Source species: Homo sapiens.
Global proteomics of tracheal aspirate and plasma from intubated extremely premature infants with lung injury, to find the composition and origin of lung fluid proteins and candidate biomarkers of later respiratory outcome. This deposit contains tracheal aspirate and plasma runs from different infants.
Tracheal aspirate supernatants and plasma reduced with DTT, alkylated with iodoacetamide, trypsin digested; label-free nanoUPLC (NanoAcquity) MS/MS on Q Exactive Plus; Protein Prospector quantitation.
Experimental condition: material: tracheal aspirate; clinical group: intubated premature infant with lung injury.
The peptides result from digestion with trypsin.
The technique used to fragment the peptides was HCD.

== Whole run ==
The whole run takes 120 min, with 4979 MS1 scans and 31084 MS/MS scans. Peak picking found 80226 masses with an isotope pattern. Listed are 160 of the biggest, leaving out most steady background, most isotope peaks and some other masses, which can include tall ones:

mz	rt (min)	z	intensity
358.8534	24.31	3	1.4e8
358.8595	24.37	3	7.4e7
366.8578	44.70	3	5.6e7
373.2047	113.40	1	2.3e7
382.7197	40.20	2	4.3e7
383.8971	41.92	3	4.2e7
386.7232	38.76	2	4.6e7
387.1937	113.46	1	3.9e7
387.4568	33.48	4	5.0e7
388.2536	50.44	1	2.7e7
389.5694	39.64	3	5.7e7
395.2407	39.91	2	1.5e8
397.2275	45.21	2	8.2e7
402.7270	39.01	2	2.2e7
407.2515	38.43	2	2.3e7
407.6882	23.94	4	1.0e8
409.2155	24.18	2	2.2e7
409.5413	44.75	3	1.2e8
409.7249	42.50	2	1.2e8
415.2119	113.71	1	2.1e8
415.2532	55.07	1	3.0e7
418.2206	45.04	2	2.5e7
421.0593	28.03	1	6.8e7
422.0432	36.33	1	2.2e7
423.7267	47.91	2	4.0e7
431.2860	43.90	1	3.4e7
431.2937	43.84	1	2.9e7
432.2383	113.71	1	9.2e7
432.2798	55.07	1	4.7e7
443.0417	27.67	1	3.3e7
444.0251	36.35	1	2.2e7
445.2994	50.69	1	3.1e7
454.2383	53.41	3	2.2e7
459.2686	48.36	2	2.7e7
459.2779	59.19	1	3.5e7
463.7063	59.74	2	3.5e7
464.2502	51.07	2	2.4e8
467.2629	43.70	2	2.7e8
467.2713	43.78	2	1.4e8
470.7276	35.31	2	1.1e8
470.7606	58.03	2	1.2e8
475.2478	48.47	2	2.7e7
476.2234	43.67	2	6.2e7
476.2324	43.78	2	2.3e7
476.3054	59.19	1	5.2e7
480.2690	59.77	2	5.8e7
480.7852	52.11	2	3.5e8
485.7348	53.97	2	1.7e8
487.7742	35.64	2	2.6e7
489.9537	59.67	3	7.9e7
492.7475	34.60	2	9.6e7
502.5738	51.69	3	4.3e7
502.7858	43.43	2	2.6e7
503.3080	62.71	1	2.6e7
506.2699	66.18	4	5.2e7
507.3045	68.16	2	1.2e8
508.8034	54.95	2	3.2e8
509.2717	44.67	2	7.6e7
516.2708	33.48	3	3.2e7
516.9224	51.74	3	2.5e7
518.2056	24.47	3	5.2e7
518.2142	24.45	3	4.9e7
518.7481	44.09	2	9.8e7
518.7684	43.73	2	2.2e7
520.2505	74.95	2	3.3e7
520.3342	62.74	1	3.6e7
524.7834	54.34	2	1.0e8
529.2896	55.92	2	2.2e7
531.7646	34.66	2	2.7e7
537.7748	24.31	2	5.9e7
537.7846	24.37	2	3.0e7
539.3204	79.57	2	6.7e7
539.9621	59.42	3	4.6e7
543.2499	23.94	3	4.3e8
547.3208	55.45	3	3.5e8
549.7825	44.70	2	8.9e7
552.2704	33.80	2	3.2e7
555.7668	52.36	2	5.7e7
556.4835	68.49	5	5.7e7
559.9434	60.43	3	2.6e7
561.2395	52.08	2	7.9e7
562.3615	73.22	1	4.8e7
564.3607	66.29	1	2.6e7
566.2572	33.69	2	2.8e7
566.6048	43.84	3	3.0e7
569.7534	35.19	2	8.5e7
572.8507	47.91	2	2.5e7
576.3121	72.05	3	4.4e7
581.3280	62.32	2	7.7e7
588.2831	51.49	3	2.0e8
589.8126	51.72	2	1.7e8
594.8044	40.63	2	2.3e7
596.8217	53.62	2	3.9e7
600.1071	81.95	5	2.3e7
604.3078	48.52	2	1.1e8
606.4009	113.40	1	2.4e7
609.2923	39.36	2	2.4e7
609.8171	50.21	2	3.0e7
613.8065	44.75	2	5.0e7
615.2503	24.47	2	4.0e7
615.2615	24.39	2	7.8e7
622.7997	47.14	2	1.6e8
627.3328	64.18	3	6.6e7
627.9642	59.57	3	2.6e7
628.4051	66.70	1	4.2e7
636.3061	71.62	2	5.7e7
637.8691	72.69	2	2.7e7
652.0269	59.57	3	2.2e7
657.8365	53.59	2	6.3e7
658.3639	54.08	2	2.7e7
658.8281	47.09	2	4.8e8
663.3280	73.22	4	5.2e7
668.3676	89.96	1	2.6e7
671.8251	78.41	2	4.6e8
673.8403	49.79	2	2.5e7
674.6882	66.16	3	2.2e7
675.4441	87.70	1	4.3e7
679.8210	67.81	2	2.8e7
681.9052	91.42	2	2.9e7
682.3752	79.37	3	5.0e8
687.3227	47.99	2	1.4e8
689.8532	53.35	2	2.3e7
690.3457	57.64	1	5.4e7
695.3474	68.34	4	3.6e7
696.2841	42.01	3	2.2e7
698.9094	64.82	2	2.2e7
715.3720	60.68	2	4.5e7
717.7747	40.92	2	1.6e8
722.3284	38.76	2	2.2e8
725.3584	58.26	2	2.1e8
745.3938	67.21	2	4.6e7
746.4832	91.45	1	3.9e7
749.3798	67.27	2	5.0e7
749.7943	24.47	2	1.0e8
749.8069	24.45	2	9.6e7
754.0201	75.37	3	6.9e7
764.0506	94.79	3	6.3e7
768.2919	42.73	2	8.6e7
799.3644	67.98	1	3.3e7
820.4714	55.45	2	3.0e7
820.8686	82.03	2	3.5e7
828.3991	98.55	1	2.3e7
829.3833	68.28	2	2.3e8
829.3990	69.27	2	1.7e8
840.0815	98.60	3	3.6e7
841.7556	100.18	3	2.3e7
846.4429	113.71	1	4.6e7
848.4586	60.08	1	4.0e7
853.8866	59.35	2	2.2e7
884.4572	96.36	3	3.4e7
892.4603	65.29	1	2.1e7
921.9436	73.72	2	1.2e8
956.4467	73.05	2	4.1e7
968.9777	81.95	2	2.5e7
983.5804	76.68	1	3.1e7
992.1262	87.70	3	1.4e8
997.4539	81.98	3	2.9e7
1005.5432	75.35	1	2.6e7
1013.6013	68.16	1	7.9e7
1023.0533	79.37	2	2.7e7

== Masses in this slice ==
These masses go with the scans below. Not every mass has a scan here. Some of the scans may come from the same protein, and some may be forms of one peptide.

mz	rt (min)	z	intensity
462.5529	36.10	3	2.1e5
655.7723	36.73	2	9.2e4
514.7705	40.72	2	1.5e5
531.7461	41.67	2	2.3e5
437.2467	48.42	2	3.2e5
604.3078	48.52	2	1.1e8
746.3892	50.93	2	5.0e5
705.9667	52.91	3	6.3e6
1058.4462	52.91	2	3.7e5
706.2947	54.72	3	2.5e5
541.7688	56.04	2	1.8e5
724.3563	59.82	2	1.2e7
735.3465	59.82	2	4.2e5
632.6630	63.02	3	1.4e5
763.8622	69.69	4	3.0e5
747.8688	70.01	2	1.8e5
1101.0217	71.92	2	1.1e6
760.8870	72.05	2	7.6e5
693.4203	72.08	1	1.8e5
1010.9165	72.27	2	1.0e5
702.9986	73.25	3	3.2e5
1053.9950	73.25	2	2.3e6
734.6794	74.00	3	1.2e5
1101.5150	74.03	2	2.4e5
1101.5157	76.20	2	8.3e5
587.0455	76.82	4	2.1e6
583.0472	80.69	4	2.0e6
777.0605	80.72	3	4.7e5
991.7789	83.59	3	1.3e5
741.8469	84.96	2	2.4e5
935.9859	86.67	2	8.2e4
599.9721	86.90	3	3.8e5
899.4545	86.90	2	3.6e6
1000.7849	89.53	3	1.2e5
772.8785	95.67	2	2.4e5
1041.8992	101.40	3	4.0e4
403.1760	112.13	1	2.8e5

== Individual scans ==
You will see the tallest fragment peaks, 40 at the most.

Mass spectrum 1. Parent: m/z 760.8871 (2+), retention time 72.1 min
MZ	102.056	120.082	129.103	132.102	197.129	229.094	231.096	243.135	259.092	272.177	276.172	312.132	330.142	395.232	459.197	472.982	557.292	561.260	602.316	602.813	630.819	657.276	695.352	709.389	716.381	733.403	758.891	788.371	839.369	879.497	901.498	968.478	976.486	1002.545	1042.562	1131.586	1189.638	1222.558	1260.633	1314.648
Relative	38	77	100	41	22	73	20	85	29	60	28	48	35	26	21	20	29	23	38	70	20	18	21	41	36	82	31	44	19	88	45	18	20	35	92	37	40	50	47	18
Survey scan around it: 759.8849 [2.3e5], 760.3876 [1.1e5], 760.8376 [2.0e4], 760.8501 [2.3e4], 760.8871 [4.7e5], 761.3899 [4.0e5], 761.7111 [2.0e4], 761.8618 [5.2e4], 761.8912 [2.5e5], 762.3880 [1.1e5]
Explained peaks: 102.06 = imm E, 120.08 = imm F, 132.10 = y1, 243.14 = y2-H2O, 276.17 = b2, 557.29 = b10-H2O++, 630.82 = b11++, 657.28 = internal PATEEE, 716.38 = b6-NH3, 733.40 = b6, 788.37 = y7, 901.50 = b8, 1002.55 = b9, 1131.59 = b10, 1260.63 = b11
Proposed peptide: KFPVFNPATEEEL 0.99

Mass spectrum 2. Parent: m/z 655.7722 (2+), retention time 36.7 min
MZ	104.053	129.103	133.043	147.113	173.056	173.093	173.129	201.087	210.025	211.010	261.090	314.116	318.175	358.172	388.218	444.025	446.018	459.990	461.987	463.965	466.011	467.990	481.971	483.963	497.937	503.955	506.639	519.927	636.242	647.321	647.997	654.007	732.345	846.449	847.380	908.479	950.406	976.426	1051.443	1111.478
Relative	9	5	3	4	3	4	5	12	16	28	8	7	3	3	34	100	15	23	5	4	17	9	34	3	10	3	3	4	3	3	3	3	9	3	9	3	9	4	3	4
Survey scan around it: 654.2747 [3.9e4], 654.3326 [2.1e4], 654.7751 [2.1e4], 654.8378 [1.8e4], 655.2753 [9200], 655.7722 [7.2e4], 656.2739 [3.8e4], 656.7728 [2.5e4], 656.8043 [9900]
Explained peaks: 129.10 = y1-H2O, 133.04 = imm C(cam), 147.11 = y1, 173.06 = b2, 388.22 = y4, 950.41 = y8, 1051.44 = y9
Proposed peptide: DGSTC(cam)C(cam)ELPSGK 0.85

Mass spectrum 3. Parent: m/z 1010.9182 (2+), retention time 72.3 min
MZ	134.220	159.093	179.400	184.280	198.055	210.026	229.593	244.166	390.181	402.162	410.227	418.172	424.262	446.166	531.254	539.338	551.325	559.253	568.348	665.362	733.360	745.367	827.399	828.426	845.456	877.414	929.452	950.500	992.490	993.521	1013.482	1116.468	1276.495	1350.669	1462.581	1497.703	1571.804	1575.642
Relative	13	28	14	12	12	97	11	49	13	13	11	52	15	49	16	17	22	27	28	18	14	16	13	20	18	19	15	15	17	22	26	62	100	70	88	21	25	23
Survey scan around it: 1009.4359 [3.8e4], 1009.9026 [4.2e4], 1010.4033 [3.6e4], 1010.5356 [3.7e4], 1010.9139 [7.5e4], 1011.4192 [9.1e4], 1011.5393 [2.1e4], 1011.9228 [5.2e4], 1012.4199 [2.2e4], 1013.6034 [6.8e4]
Explained peaks: 159.09 = imm W, 418.17 = a4, 446.17 = b4, 531.25 = a5, 559.25 = b5, 1116.47 = y10, 1276.50 = y11, 1462.58 = y12, 1575.64 = y13
Proposed peptide: SDGWLWC(cam)GTTTDYDTDK 0.90

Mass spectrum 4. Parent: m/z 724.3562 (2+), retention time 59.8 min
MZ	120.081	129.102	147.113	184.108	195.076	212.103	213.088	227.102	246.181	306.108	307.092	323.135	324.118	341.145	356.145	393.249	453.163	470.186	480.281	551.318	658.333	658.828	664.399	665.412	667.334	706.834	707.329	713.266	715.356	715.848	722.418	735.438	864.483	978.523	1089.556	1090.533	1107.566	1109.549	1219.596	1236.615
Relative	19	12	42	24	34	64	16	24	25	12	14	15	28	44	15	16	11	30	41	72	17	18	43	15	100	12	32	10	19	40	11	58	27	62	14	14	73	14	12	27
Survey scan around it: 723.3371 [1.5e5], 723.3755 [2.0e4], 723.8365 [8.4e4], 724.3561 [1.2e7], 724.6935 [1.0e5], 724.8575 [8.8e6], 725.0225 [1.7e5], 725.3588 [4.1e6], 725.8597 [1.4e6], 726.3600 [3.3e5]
Explained peaks: 120.08 = imm F, 129.10 = y1-H2O, 147.11 = y1, 184.11 = a2, 195.08 = b2-NH3, 212.10 = b2, 227.10 = internal PE, 246.18 = y2, 323.14 = b3-H2O, 324.12 = b3-NH3, 341.15 = b3, 356.15 = internal PEE, 393.25 = y3, 453.16 = b4-NH3, 470.19 = b4, 480.28 = y4, 551.32 = y5, 658.33 = y12-H2O++, 664.40 = y6, 667.33 = y12++, 713.27 = b6, 715.36 = precursor-H2O++, 715.85 = precursor-NH3++, 735.44 = y7, 864.48 = y8, 978.52 = y9, 1089.56 = y10-H2O, 1090.53 = y10-NH3, 1107.57 = y10, 1236.62 = y11
Proposed peptide: NPEENEAIASFVK 0.99

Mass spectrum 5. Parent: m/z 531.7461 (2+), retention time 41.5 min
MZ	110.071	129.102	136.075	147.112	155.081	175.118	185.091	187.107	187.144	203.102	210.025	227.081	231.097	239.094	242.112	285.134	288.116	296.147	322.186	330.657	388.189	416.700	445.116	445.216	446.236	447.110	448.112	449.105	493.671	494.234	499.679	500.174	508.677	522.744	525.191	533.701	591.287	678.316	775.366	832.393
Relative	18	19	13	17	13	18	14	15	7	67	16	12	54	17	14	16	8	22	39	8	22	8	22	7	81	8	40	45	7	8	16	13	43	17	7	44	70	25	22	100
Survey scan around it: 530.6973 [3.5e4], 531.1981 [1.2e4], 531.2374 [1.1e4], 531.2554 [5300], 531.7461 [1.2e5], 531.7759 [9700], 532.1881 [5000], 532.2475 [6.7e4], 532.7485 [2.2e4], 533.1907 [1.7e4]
Explained peaks: 155.08 = internal GP, 175.12 = y1, 185.09 = internal PS, 203.10 = a2, 231.10 = b2, 242.11 = internal GPS, 288.12 = b3, 296.15 = y5++, 322.19 = y2, 330.66 = y6-H2O++, 388.19 = y7++, 416.70 = y8++, 494.23 = y4, 522.74 = precursor-H2O++, 591.29 = y5, 678.32 = y6, 775.37 = y7, 832.39 = y8
Proposed peptide: TEGPSPGDFR 0.99

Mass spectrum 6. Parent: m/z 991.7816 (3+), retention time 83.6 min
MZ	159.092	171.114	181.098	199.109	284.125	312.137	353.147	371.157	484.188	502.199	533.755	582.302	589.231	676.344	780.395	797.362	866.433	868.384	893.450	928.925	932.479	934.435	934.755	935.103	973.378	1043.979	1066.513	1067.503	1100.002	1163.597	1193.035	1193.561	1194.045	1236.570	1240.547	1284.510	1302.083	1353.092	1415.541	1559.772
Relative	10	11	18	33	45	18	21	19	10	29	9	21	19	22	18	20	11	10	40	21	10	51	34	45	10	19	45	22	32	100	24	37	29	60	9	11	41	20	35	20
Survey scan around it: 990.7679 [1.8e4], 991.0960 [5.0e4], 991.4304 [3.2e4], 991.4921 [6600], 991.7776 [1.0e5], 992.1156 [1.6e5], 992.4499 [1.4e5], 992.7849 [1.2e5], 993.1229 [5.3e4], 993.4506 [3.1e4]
Explained peaks: 159.09 = imm W, 353.15 = b4-H2O, 371.16 = b4, 484.19 = b5-H2O, 502.20 = b5, 589.23 = b6, 676.34 = y5, 928.93 = y14++, 1100.00 = y17++, 1193.04 = y18++, 1236.57 = y19++, 1284.51 = b21-H2O++, 1302.08 = y20++
Proposed peptide: GDPTMSWNDINC(cam)EHLNNWIC(cam)QIQK 0.90

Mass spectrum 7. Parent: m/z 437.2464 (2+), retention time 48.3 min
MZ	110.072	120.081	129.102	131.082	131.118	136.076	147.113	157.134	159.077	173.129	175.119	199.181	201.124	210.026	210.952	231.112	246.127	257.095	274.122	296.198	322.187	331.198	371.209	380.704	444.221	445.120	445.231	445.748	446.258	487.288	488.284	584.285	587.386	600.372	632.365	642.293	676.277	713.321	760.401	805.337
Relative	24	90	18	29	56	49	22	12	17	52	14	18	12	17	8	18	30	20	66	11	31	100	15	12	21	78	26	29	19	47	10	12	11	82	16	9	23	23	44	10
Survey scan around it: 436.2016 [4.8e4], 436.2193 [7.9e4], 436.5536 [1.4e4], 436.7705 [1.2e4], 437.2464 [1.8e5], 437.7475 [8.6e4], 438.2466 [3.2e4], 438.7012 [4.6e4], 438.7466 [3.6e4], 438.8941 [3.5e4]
Explained peaks: 129.10 = y1-H2O, 147.11 = y1, 246.13 = a2, 274.12 = b2, 331.20 = y3, 380.70 = y7++, 487.29 = y5, 600.37 = y6, 760.40 = y7
Proposed peptide: LC(cam)LGVPSK 0.99

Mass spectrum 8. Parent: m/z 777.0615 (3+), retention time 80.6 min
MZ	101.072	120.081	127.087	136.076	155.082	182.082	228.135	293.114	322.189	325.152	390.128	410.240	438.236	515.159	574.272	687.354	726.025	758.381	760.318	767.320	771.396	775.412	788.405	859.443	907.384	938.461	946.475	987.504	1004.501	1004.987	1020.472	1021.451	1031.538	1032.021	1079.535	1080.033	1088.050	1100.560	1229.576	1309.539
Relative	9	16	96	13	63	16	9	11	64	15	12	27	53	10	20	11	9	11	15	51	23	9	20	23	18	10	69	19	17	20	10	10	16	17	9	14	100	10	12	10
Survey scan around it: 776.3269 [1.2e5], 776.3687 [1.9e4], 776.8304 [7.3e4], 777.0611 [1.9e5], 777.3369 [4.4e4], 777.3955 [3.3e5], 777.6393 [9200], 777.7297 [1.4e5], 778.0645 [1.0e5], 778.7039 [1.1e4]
Explained peaks: 101.07 = imm Q, 120.08 = imm F, 127.09 = a2, 155.08 = b2, 322.19 = y2, 325.15 = b4, 410.24 = a5, 438.24 = b5, 574.27 = y4, 687.35 = y5, 771.40 = b15++, 788.41 = y6, 859.44 = y7, 938.46 = b18-NH3++, 946.48 = y16++, 987.50 = y8, 1004.50 = b19++, 1031.54 = y18++, 1079.54 = y19-NH3++, 1080.03 = y19-NH3++ iso1, 1088.05 = y19++, 1229.58 = b12
Proposed peptide: GPP(ox)GLPAHLDEELQATLHDFR 0.75

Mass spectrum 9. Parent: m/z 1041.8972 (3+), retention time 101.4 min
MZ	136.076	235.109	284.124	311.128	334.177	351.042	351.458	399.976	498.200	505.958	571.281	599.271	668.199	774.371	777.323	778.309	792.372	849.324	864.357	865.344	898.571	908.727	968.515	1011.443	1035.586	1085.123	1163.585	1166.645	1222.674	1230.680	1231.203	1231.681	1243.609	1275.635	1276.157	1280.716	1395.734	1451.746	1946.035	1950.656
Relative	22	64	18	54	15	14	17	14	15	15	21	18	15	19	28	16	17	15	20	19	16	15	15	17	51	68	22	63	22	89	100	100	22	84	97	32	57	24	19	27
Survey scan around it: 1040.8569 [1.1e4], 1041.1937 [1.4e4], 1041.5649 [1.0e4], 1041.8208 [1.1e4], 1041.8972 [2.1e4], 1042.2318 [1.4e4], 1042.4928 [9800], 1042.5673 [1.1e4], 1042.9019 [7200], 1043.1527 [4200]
Explained peaks: 136.08 = imm Y, 235.11 = b2, 334.18 = b3, 898.57 = y8, 1035.59 = y19++, 1085.12 = y20++, 1166.65 = y21++, 1230.68 = y22++
Proposed peptide: YAVDDVQYVDEIASVLTSQKPSVLLTLR as its M+1 isotope 0.80; alternatively YAVDDVQ(deam)YVDEIASVLTSQKPSVLLTLR 0.05

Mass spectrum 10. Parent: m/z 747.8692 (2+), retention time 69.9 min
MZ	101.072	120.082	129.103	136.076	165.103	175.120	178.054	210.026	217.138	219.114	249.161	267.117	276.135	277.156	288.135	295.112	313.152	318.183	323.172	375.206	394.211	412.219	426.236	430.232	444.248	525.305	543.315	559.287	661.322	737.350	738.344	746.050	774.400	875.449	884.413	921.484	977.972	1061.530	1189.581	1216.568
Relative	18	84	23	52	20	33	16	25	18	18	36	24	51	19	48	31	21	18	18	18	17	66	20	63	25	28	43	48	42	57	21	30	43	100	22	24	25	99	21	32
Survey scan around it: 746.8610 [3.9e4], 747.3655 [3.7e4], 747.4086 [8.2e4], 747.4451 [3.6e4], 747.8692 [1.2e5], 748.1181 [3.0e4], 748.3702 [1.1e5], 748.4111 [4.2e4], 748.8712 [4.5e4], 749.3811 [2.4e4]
Explained peaks: 101.07 = imm Q, 120.08 = imm F, 175.12 = y1, 288.14 = b3-H2O, 661.32 = y5, 774.40 = y6, 875.45 = y7, 1061.53 = y8, 1189.58 = y9
Proposed peptide: GTFQWTIEEEVR 0.99

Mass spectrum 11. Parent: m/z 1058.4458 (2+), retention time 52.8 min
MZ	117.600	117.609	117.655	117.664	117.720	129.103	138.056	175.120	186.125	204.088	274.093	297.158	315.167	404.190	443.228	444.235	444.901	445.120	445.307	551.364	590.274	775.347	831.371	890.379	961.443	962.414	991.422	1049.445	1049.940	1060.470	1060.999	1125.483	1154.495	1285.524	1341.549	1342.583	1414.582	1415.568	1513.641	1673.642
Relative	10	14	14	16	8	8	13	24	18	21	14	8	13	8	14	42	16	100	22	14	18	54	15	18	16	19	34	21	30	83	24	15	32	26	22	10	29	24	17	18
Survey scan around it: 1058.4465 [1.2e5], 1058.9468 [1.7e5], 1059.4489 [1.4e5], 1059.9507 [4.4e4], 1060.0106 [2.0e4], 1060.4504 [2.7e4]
Explained peaks: 175.12 = y1, 186.13 = b2, 297.16 = b3-H2O, 315.17 = b3, 404.19 = y3, 443.23 = b4, 590.27 = y4, 775.35 = y6, 831.37 = b7, 890.38 = y7, 962.41 = b8, 991.42 = y8, 1049.45 = precursor-H2O++, 1049.94 = precursor-NH3++, 1125.48 = b9, 1154.50 = y9, 1285.52 = y10, 1341.55 = b11, 1414.58 = y11, 1513.64 = y12
Proposed peptide: GKEQC(cam)VEMYTDGQWNDR 0.99

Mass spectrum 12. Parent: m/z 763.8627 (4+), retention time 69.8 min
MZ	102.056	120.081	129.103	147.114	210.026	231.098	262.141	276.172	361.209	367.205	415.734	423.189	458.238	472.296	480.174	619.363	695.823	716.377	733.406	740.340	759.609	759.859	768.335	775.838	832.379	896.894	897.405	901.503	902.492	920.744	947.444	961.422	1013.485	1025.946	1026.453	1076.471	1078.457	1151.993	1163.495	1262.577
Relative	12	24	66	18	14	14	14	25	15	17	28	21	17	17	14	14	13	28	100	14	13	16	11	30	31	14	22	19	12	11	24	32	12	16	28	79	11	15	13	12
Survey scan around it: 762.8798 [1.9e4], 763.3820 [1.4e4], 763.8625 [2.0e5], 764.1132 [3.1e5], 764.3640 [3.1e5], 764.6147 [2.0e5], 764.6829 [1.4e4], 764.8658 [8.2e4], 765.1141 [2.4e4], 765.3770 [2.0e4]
Relative to scan 1, the neutral mass is about 1531.66 Da heavier. Shared peaks include scan 1's b2, b6 and b8.
Explained peaks: 102.06 = imm E, 120.08 = imm F, 129.10 = y1-H2O, 147.11 = y1, 231.10 = internal TE, 262.14 = y2, 276.17 = b2, 361.21 = y3, 367.21 = b6++, 415.73 = b7++, 458.24 = internal PVFN, 472.30 = b4, 619.36 = b5, 695.82 = y12++, 716.38 = b6-NH3, 733.41 = b6, 759.61 = precursor-NH3++++, 759.86 = precursor-NH3++++ iso1, 775.84 = y13++, 832.38 = y14++, 896.89 = y15++, 901.50 = b8, 961.42 = y16++, 1025.95 = y17++, 1026.45 = y17++ iso1, 1076.47 = y18++, 1262.58 = y11
Proposed peptide: KFPVFNPATEEELC(cam)QVEEGDKEDVDK 0.99

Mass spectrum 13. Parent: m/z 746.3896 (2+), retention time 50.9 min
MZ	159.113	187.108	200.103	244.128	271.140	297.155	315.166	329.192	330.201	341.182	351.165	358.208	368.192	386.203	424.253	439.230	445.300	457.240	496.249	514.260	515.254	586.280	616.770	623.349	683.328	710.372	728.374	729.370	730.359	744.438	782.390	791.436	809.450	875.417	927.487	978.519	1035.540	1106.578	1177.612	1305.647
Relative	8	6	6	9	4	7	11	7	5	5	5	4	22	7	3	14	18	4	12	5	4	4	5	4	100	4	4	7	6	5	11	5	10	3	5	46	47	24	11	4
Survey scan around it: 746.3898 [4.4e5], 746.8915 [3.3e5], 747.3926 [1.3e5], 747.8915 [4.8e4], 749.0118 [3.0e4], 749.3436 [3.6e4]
Explained peaks: 159.11 = a2, 187.11 = b2, 200.10 = internal GAA, 244.13 = b3, 271.14 = internal GAAA, 297.16 = b4-H2O, 315.17 = b4, 329.19 = y3, 358.21 = a5, 368.19 = b5-H2O, 386.20 = b5, 439.23 = b6-H2O, 457.24 = b6, 496.25 = b7-H2O, 514.26 = b7, 586.28 = y5, 683.33 = y6, 782.39 = y7, 791.44 = b10-H2O, 809.45 = b10, 978.52 = y9, 1035.54 = y10, 1106.58 = y11, 1177.61 = y12
Proposed peptide: SVGAAAGPVVPPC(cam)PGR 0.99

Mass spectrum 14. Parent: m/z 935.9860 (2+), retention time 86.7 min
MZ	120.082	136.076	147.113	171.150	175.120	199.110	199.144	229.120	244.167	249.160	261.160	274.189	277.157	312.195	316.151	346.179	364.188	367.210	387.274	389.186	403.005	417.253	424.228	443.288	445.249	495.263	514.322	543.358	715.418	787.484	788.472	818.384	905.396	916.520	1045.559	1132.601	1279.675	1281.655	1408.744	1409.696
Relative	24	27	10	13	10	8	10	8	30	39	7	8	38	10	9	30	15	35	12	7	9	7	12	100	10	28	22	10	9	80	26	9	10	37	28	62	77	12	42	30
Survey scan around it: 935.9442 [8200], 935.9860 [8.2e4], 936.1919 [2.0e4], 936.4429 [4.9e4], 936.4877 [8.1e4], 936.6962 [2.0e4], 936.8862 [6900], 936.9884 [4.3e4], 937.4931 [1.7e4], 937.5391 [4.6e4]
Explained peaks: 120.08 = imm F, 136.08 = imm Y, 175.12 = y1, 229.12 = internal VE, 249.16 = a2, 274.19 = y2, 277.16 = b2, 316.15 = internal SVE, 346.18 = b3-H2O, 364.19 = b3, 387.27 = y3, 417.25 = internal FGVI, 445.25 = b4-H2O, 543.36 = y5, 787.48 = y7, 916.52 = y8, 1045.56 = y9, 1132.60 = y10, 1279.68 = y11
Proposed peptide: LYSVEFSEEPFGVIVR 0.99

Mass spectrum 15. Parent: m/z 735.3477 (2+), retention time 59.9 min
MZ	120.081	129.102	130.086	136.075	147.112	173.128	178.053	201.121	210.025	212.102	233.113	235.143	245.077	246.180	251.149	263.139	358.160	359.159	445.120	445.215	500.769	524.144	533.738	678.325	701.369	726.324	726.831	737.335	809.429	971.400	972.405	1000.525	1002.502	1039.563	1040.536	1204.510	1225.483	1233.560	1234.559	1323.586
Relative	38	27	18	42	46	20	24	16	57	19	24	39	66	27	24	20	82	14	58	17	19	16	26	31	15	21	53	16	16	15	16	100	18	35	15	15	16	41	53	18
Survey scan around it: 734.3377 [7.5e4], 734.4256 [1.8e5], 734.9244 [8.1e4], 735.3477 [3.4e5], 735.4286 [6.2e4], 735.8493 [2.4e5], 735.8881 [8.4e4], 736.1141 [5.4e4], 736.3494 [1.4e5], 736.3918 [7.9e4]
Explained peaks: 120.08 = imm F, 129.10 = y1-H2O, 130.09 = y1-NH3, 147.11 = y1, 212.10 = b2, 246.18 = y2, 678.33 = y12++, 726.83 = precursor-NH3++, 972.41 = b9-H2O, 1323.59 = b12
Proposed peptide: NPEENEAIASFVK + a sodium ion in place of a proton (+21.982 Da) (site open) 0.40

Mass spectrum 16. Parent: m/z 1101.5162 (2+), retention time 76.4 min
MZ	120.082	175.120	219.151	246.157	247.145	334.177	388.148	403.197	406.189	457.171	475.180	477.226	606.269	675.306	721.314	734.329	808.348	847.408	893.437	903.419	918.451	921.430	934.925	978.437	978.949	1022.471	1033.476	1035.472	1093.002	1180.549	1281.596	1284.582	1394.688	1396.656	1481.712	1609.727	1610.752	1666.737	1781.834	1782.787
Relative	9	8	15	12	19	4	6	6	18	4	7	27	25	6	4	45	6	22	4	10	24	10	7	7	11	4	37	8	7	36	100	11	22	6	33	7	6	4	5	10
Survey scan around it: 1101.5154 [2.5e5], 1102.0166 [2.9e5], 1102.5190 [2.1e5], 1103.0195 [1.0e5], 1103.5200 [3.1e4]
Explained peaks: 120.08 = imm F, 175.12 = y1, 219.15 = a2, 246.16 = y2, 247.15 = b2, 334.18 = b3, 388.15 = internal SN(deam)GQ, 403.20 = b4-H2O, 406.19 = y3, 477.23 = y4, 606.27 = y5, 721.31 = b7, 734.33 = y6, 808.35 = b8, 847.41 = y7, 893.44 = a9, 903.42 = b9-H2O, 918.45 = y8, 921.43 = b9, 934.93 = y17++, 978.44 = y18++, 1033.48 = y9, 1093.00 = precursor-NH3++, 1180.55 = y10, 1281.60 = y11, 1284.58 = b12, 1394.69 = y12, 1481.71 = y13, 1781.83 = y16
Proposed peptide: VFSSN(deam)GQSITFDAIQEAC(cam)AR 0.55; alternatively VFSSNGQ(deam)SITFDAIQEAC(cam)AR 0.40

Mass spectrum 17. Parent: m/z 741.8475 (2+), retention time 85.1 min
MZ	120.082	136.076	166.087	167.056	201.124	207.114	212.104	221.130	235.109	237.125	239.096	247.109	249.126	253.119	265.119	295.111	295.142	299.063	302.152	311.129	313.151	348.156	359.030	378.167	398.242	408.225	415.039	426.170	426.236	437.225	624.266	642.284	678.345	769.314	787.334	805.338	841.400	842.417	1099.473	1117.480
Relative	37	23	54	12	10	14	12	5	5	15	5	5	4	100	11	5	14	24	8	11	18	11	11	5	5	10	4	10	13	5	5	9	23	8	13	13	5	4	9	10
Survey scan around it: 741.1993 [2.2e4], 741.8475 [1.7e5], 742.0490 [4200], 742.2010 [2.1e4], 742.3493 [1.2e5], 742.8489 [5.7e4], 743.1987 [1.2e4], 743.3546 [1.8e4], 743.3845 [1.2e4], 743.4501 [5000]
Explained peaks: 120.08 = imm F, 136.08 = imm Y, 166.09 = y1, 201.12 = internal IS, 212.10 = internal PN, 221.13 = internal TF-CO, 235.11 = y2-H2O, 237.13 = a2, 247.11 = b2-H2O, 249.13 = internal TF, 253.12 = y2, 265.12 = b2, 295.14 = internal PNT-H2O, 313.15 = internal PNT, 348.16 = b3-H2O, 378.17 = internal TFE, 426.24 = internal PNTI, 624.27 = b5-H2O, 642.28 = b5, 678.35 = y6, 787.33 = b6-H2O, 805.34 = b6, 841.40 = y7, 1099.47 = b9-H2O, 1117.48 = b9
Proposed peptide: YTTFEYPNTISF 0.99

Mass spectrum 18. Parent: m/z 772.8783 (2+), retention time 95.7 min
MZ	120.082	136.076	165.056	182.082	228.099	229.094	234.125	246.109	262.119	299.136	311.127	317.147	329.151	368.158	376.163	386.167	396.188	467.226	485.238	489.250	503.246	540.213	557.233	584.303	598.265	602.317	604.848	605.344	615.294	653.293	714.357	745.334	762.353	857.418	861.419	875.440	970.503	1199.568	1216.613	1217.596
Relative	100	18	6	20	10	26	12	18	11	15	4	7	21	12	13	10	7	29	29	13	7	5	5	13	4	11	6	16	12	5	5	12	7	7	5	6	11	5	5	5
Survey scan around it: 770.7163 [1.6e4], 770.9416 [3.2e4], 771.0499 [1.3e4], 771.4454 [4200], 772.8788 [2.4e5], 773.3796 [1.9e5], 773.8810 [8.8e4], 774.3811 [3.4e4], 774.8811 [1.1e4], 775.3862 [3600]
Explained peaks: 120.08 = imm F, 136.08 = imm Y, 182.08 = y1, 228.10 = b3-H2O, 229.09 = internal NN, 234.13 = internal NF-CO, 246.11 = b3, 262.12 = internal NF, 299.14 = b4-H2O, 317.15 = b4, 329.15 = y2, 376.16 = internal NNF, 386.17 = b5-H2O, 485.24 = b6-H2O, 489.25 = internal LNNF, 503.25 = b6, 540.21 = y4-NH3, 557.23 = y4, 584.30 = b7-H2O, 602.32 = b7, 653.29 = y5-NH3, 762.35 = b8, 857.42 = b9-H2O, 875.44 = b9, 970.50 = b10-H2O, 1199.57 = b12-NH3, 1216.61 = b12
Proposed peptide: SGTASVVC(cam)LLNNFY 0.99

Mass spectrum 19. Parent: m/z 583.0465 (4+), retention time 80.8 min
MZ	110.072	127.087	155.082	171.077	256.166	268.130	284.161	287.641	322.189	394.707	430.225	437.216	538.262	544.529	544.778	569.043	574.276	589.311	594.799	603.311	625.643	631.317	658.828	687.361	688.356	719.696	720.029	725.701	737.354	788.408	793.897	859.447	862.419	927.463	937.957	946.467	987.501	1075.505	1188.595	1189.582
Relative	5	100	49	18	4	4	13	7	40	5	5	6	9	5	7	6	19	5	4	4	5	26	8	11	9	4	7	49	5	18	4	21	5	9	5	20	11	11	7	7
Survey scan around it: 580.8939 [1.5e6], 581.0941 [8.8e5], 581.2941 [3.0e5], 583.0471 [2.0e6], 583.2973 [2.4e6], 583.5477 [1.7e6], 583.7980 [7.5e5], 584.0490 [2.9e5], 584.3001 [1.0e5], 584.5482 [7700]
Explained peaks: 110.07 = imm H, 127.09 = a2, 155.08 = b2, 171.08 = internal P(ox)G, 268.13 = b3, 284.16 = internal P(ox)GL, 287.64 = y4++, 322.19 = y2, 394.71 = y6++, 430.23 = y7++, 437.22 = y3, 544.53 = y19++++, 544.78 = y19++++ iso1, 574.28 = y4, 589.31 = internal P(ox)GLPAH, 631.32 = y16+++, 687.36 = y5, 725.70 = y19+++, 737.35 = y12++, 788.41 = y6, 793.90 = y13++, 859.45 = y7, 862.42 = y14++, 946.47 = y16++, 987.50 = y8
Proposed peptide: GPP(ox)GLPAHLDEELQATLHDFR 0.65; alternatively GP(ox)PGLPAHLDEELQATLHDFR 0.05

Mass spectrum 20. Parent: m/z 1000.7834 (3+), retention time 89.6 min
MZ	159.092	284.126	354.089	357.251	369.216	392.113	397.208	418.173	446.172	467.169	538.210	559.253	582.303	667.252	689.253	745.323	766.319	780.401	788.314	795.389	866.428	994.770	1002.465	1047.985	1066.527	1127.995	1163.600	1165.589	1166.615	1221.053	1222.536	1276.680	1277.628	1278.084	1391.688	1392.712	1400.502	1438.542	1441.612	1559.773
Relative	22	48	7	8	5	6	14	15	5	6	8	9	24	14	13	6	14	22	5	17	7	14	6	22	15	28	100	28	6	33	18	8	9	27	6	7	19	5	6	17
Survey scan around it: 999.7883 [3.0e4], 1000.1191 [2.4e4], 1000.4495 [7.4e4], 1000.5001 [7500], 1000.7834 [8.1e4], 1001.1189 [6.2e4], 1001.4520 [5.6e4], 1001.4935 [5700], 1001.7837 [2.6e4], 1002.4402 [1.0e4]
Explained peaks: 159.09 = imm W, 357.25 = y3, 418.17 = a4, 446.17 = b4, 559.25 = b5, 745.32 = b6, 994.77 = precursor-NH3+++, 1047.99 = y18++, 1128.00 = y19++, 1221.05 = y20++
Proposed peptide: SDGWLWC(cam)GTTTDYDTDKLFGYC(cam)PLK as its M+1 isotope 0.60

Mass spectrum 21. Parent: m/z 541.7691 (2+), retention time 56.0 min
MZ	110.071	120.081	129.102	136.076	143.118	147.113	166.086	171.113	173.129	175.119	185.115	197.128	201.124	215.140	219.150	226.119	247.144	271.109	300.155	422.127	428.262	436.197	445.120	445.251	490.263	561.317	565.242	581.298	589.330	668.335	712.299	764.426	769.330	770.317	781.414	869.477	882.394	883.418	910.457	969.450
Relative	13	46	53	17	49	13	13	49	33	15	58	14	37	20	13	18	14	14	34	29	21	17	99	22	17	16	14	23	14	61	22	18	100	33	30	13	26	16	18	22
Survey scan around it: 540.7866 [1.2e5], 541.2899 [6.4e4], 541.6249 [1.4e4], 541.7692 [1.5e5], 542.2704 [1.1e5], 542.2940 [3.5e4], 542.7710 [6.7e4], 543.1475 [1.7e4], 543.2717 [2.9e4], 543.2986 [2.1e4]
Explained peaks: 120.08 = imm F, 173.13 = a2, 175.12 = y1, 201.12 = b2, 436.20 = y3, 565.24 = y4, 769.33 = y6, 969.45 = y8
Proposed peptide: LSIGFETC(cam)R 0.99

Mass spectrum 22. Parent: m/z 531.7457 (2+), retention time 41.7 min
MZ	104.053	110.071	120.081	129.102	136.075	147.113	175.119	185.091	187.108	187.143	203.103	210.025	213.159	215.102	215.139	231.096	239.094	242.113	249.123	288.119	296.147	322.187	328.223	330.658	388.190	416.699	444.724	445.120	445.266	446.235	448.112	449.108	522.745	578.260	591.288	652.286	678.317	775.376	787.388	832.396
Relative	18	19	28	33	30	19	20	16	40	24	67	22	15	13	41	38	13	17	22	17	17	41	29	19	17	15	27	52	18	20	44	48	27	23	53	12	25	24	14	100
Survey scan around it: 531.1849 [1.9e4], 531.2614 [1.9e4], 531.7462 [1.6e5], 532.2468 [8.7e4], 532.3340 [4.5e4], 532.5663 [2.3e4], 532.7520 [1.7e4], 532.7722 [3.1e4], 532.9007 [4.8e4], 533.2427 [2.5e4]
Same precursor as scan 5 and at about the same time. Recurring here: that scan's y2, y5, y5++, y6, y7, y7++, y8 and y8++.
Explained peaks: 120.08 = imm F, 175.12 = y1, 185.09 = internal PS, 203.10 = a2, 231.10 = b2, 242.11 = internal GPS, 288.12 = b3, 296.15 = y5++, 322.19 = y2, 330.66 = y6-H2O++, 388.19 = y7++, 416.70 = y8++, 522.75 = precursor-H2O++, 591.29 = y5, 678.32 = y6, 775.38 = y7, 832.40 = y8
Proposed peptide: TEGPSPGDFR 0.99

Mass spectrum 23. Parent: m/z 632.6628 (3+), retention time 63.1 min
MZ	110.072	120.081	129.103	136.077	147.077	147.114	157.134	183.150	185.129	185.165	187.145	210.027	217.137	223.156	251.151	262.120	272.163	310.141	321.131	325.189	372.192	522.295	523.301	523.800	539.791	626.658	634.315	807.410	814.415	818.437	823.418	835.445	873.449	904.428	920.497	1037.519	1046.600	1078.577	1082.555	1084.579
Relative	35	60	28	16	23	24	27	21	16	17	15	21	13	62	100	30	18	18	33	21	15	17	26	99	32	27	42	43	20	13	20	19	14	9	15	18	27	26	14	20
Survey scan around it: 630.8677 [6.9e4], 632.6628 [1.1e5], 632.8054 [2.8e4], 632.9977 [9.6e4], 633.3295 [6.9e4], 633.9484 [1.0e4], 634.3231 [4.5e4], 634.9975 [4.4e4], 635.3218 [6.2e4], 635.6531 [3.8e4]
Explained peaks: -
Proposed peptide: no confident match

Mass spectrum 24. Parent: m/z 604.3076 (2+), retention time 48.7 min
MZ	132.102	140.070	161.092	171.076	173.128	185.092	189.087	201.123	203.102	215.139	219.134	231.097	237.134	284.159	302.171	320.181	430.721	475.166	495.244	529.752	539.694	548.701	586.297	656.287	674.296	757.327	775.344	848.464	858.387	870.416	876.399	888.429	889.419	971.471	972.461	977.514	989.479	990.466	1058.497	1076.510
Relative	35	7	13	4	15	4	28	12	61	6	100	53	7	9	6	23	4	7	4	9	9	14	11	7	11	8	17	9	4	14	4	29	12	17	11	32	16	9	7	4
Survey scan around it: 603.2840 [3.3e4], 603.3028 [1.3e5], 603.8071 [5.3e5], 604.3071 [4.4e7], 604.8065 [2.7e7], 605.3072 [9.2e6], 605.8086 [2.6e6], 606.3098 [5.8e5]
Explained peaks: -
Proposed peptide: no reliable match

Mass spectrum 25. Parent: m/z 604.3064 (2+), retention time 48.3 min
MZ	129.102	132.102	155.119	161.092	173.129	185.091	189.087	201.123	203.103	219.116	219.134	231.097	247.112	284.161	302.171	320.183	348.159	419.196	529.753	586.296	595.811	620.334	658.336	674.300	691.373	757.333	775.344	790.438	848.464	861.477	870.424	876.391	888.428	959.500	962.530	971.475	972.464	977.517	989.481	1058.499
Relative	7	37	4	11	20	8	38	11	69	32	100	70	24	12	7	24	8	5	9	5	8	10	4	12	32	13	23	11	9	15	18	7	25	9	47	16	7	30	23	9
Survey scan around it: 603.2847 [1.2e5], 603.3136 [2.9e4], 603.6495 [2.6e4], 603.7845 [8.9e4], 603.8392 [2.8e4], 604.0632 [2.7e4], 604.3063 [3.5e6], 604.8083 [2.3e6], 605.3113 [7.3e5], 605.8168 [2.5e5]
Explained peaks: 132.10 = y1, 161.09 = internal TS-CO, 185.09 = internal PS, 189.09 = internal TS, 201.12 = y2-H2O, 203.10 = a2, 219.13 = y2, 231.10 = b2, 302.17 = a3, 320.18 = y3, 529.75 = b10-H2O++, 870.42 = b8-H2O, 888.43 = b8, 959.50 = y9-H2O, 971.48 = b9-H2O, 977.52 = y9, 989.48 = b9, 1058.50 = b10-H2O
Proposed peptide: TEVMPSSRTSI 0.40

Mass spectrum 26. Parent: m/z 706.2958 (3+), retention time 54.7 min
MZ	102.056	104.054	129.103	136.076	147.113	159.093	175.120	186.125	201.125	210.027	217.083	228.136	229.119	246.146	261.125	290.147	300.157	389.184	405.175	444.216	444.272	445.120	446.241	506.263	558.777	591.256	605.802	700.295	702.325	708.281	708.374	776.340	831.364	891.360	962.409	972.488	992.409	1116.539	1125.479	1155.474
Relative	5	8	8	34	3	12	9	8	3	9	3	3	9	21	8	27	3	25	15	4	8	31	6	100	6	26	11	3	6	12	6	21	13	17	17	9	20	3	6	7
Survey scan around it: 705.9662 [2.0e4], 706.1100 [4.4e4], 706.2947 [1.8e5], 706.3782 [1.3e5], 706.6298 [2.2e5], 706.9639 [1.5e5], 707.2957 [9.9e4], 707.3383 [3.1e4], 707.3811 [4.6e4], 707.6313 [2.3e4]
Compared with scan 11, the neutral mass is about 0.99 Da heavier. Shared peaks include that scan's b2, b7, b8, b9 and y1. Shifted by that mass: scan 11's y3 to 405.18, y4 to 591.26, y6 to 776.34, y7 to 891.36, y8 to 992.41.
Explained peaks: 102.06 = imm E, 104.05 = imm M, 136.08 = imm Y, 159.09 = imm W, 175.12 = y1, 186.13 = b2, 201.13 = internal VE-CO, 217.08 = internal TD, 229.12 = internal VE, 290.15 = y2, 405.18 = y3, 591.26 = y4, 700.30 = precursor-H2O+++, 702.33 = b6, 708.28 = y11++, 776.34 = y6, 831.36 = b7, 891.36 = y7, 962.41 = b8, 992.41 = y8, 1125.48 = b9, 1155.47 = y9
Proposed peptide: GKEQC(cam)VEMYTDGQWN(deam)DR 0.99

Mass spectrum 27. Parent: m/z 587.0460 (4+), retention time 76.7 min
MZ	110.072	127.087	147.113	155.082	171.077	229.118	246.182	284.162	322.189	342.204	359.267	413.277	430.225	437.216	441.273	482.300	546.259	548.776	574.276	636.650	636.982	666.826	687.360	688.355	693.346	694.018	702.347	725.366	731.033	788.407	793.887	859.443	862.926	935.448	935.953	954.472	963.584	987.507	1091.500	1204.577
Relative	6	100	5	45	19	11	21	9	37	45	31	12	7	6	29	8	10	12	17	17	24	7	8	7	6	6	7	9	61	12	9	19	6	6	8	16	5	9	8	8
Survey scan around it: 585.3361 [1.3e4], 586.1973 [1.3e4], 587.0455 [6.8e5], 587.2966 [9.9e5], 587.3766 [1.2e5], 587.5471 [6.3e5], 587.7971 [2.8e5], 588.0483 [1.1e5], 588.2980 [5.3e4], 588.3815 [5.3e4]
Explained peaks: -
Proposed peptide: unassigned

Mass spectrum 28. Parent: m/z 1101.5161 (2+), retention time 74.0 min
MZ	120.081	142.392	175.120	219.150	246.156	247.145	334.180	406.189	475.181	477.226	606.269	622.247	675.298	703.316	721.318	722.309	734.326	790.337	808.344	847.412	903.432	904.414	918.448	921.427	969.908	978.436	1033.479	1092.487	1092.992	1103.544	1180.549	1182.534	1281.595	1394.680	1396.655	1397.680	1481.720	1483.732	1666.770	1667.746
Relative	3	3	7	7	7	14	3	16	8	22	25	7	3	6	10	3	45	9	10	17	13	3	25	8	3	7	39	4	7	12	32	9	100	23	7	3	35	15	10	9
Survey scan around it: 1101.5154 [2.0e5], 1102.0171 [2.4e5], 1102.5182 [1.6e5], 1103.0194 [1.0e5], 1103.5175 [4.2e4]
Explained peaks: 120.08 = imm F, 175.12 = y1, 219.15 = a2, 246.16 = y2, 247.15 = b2, 334.18 = b3, 406.19 = y3, 477.23 = y4, 606.27 = y5, 703.32 = b7-H2O, 721.32 = b7, 734.33 = y6, 790.34 = b8-H2O, 808.34 = b8, 847.41 = y7, 903.43 = b9-H2O, 904.41 = b9-NH3, 918.45 = y8, 921.43 = b9, 978.44 = y18++, 1033.48 = y9, 1092.99 = precursor-NH3++, 1180.55 = y10, 1281.60 = y11, 1394.68 = y12, 1481.72 = y13
Proposed peptide: VFSSN(deam)GQSITFDAIQEAC(cam)AR 0.95

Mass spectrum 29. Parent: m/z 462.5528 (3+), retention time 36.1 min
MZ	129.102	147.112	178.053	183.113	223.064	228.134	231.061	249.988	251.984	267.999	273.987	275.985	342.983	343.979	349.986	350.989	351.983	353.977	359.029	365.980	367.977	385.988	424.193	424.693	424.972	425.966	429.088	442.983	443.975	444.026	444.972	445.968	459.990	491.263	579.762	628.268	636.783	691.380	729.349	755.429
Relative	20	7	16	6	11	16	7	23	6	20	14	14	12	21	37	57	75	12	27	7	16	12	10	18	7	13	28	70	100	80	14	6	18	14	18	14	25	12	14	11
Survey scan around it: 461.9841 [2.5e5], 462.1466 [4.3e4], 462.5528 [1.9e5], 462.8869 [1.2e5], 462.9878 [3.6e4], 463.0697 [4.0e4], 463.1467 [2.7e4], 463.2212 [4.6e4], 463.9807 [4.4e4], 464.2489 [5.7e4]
Explained peaks: 129.10 = y1-H2O, 147.11 = y1, 228.13 = b2, 579.76 = y10++, 628.27 = y11-NH3++, 636.78 = y11++, 729.35 = y7
Proposed peptide: INNEWHDSVSGK 0.70

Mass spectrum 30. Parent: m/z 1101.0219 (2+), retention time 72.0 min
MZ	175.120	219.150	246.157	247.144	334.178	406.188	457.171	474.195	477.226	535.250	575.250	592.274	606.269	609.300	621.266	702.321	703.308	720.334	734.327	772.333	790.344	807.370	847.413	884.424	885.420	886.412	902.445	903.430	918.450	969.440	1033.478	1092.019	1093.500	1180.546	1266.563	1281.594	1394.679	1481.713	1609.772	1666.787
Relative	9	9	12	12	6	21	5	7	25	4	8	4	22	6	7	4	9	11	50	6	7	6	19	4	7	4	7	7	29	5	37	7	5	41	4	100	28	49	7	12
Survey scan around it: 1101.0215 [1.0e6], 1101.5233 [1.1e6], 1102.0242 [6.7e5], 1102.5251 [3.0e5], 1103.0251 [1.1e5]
Against scan 28, this peptide measures about 0.99 Da lighter. The peaks in common include scan 28's y6, y7, y8, y9, y10, y11, y12 and y13. Shifted by that mass: that scan's b7 to 720.33, b8 to 807.37.
Explained peaks: 175.12 = y1, 219.15 = a2, 246.16 = y2, 247.14 = b2, 334.18 = b3, 406.19 = y3, 477.23 = y4, 535.25 = b5, 575.25 = b6-NH3, 592.27 = b6, 606.27 = y5, 702.32 = b7-H2O, 703.31 = b7-NH3, 720.33 = b7, 734.33 = y6, 790.34 = b8-NH3, 807.37 = b8, 847.41 = y7, 902.45 = b9-H2O, 903.43 = b9-NH3, 918.45 = y8, 969.44 = y18-NH3++, 1033.48 = y9, 1092.02 = precursor-H2O++, 1180.55 = y10, 1266.56 = b12-NH3, 1281.59 = y11, 1394.68 = y12, 1481.71 = y13, 1609.77 = y14, 1666.79 = y15
Proposed peptide: VFSSNGQSITFDAIQEAC(cam)AR 0.99

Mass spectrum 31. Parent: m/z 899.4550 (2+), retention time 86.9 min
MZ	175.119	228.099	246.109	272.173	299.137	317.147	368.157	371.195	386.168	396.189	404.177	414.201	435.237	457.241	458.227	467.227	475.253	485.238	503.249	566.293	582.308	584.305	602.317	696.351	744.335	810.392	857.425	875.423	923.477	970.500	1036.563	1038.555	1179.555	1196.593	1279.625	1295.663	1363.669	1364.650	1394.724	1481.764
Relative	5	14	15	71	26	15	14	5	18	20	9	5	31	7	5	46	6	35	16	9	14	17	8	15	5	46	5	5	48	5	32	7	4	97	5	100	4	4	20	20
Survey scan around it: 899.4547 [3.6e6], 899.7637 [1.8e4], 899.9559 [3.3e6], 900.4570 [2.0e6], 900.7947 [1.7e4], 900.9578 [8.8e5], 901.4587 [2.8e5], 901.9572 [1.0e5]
Compared with scan 18, the neutral mass is about 253.15 Da heavier. Shared peaks include scan 18's b3, b4, b6 and b7. Moved by the same mass: scan 18's y1 to 435.24 (y3 here), y2 to 582.31 (y4 here), y4 to 810.39 (y6 here).
Explained peaks: 175.12 = y1, 228.10 = b3-H2O, 246.11 = b3, 272.17 = y2, 299.14 = b4-H2O, 317.15 = b4, 386.17 = b5-H2O, 404.18 = b5, 435.24 = y3, 475.25 = a6, 485.24 = b6-H2O, 503.25 = b6, 582.31 = y4, 584.31 = b7-H2O, 602.32 = b7, 696.35 = y5, 744.34 = b8-H2O, 810.39 = y6, 857.43 = b9-H2O, 923.48 = y7, 970.50 = b10-H2O, 1036.56 = y8, 1196.59 = y9, 1295.66 = y10, 1363.67 = b13, 1394.72 = y11, 1481.76 = y12
Proposed peptide: SGTASVVC(cam)LLNNFYPR 0.99

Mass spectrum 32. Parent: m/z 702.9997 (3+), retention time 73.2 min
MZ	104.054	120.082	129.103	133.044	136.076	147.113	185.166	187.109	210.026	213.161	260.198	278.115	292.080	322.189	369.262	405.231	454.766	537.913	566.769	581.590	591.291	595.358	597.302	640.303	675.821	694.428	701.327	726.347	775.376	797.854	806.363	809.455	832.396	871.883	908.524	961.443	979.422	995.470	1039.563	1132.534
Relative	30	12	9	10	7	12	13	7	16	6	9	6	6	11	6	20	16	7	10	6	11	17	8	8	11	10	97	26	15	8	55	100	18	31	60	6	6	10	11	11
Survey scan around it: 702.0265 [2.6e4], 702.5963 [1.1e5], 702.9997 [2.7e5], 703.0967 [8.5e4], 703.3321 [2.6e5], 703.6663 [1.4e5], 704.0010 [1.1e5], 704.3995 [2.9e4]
Compared with scan 5, this peptide measures about 1044.50 Da heavier. The peaks in common include that scan's y2, y5, y7 and y8.
Explained peaks: 120.08 = imm F, 136.08 = imm Y, 278.12 = b2, 322.19 = y2, 591.29 = y5, 775.38 = y7, 832.40 = y8, 961.44 = y9
Proposed peptide: YNTYAYVGLTEGPSPGDFR 0.90

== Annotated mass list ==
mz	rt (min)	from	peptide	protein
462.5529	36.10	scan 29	INNEWHDSVSGK (uncertain)	ALDH1A1, if the peptide is right
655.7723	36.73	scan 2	DGSTC(cam)C(cam)ELPSGK	GRN
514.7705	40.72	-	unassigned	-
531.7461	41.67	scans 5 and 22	TEGPSPGDFR	SFTPA1 (or a close relative)
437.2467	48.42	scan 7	LC(cam)LGVPSK	MRC1
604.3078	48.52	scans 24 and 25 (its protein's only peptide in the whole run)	TEVMPSSRTSI (only a guess)	MUC16, if the peptide is right (rests on one peptide)
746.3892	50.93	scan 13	SVGAAAGPVVPPC(cam)PGR	AHSG
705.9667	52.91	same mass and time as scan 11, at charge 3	GKEQC(cam)VEMYTDGQWNDR	SFTPA1 (or a close relative)
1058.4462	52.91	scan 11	GKEQC(cam)VEMYTDGQWNDR	SFTPA1 (or a close relative)
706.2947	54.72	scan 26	GKEQC(cam)VEMYTDGQWN(deam)DR	SFTPA1 (or a close relative)
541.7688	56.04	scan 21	LSIGFETC(cam)R	CD44
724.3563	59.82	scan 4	NPEENEAIASFVK	SFTPA1 (or a close relative)
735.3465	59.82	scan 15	NPEENEAIASFVK + a sodium ion in place of a proton (+21.982 Da) (site open) (only a guess)	SFTPA1 (or a close relative), if the peptide is right
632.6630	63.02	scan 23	unassigned	-
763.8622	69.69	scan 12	KFPVFNPATEEELC(cam)QVEEGDKEDVDK	ALDH1A1
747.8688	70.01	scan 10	GTFQWTIEEEVR	MRC1
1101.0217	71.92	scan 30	VFSSNGQSITFDAIQEAC(cam)AR	SFTPA1 (or a close relative)
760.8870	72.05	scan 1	KFPVFNPATEEEL	ALDH1A1
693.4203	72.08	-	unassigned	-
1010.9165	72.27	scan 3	SDGWLWC(cam)GTTTDYDTDK	MRC1
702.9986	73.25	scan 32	YNTYAYVGLTEGPSPGDFR	SFTPA1 (or a close relative)
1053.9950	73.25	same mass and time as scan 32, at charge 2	YNTYAYVGLTEGPSPGDFR	SFTPA1 (or a close relative)
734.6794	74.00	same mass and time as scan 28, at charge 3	VFSSN(deam)GQSITFDAIQEAC(cam)AR	SFTPA1 (or a close relative)
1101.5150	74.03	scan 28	VFSSN(deam)GQSITFDAIQEAC(cam)AR	SFTPA1 (or a close relative)
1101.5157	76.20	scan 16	VFSSN(deam)GQSITFDAIQEAC(cam)AR (site uncertain)	SFTPA1 (or a close relative)
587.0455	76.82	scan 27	unassigned	-
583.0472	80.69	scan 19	GPP(ox)GLPAHLDEELQATLHDFR (uncertain)	SFTPA1 (or a close relative), if the peptide is right
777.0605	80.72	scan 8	GPP(ox)GLPAHLDEELQATLHDFR (uncertain)	SFTPA1 (or a close relative), if the peptide is right
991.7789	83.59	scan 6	GDPTMSWNDINC(cam)EHLNNWIC(cam)QIQK	MRC1
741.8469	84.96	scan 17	YTTFEYPNTISF	APOH
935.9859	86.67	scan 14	LYSVEFSEEPFGVIVR	GAA
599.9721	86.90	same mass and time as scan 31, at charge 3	SGTASVVC(cam)LLNNFYPR	IGKC (or a close relative)
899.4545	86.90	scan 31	SGTASVVC(cam)LLNNFYPR	IGKC (or a close relative)
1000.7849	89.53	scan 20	SDGWLWC(cam)GTTTDYDTDKLFGYC(cam)PLK as its M+1 isotope (uncertain)	MRC1, if the peptide is right
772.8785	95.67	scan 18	SGTASVVC(cam)LLNNFY	IGKC (or a close relative)
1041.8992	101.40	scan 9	YAVDDVQYVDEIASVLTSQKPSVLLTLR as its M+1 isotope (uncertain)	PEPD
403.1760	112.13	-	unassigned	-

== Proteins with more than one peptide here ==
- Scans 1 and 12: 2 peptides of Aldehyde dehydrogenase 1A1 (ALDH1A1, P00352). These scans cover residues 37-62 of its 501 residues. Scan 29 may belong here too.
- Scans 3, 6, 7 and 10: 4 peptides of Macrophage mannose receptor 1 (MRC1, P22897). These scans cover residues 73-80, 188-204, 574-585 and 758-781 of its 1456 residues. Scan 20 may belong here too.
- Scans 4, 5, 11, 16, 22, 26, 28, 30 and 32: 5 peptides of Pulmonary surfactant-associated protein A1 (SFTPA1, Q8IWL2). These scans cover residues 138-157, 167-179, 181-199 and 220-236 of its 248 residues. Each could also come from a close relative. Scans 8, 15 and 19 may belong here too.
- Scans 18 and 31: 2 peptides of Immunoglobulin kappa constant (IGKC, P01834). These scans cover residues 20-35 of its 107 residues. Each could also come from a close relative.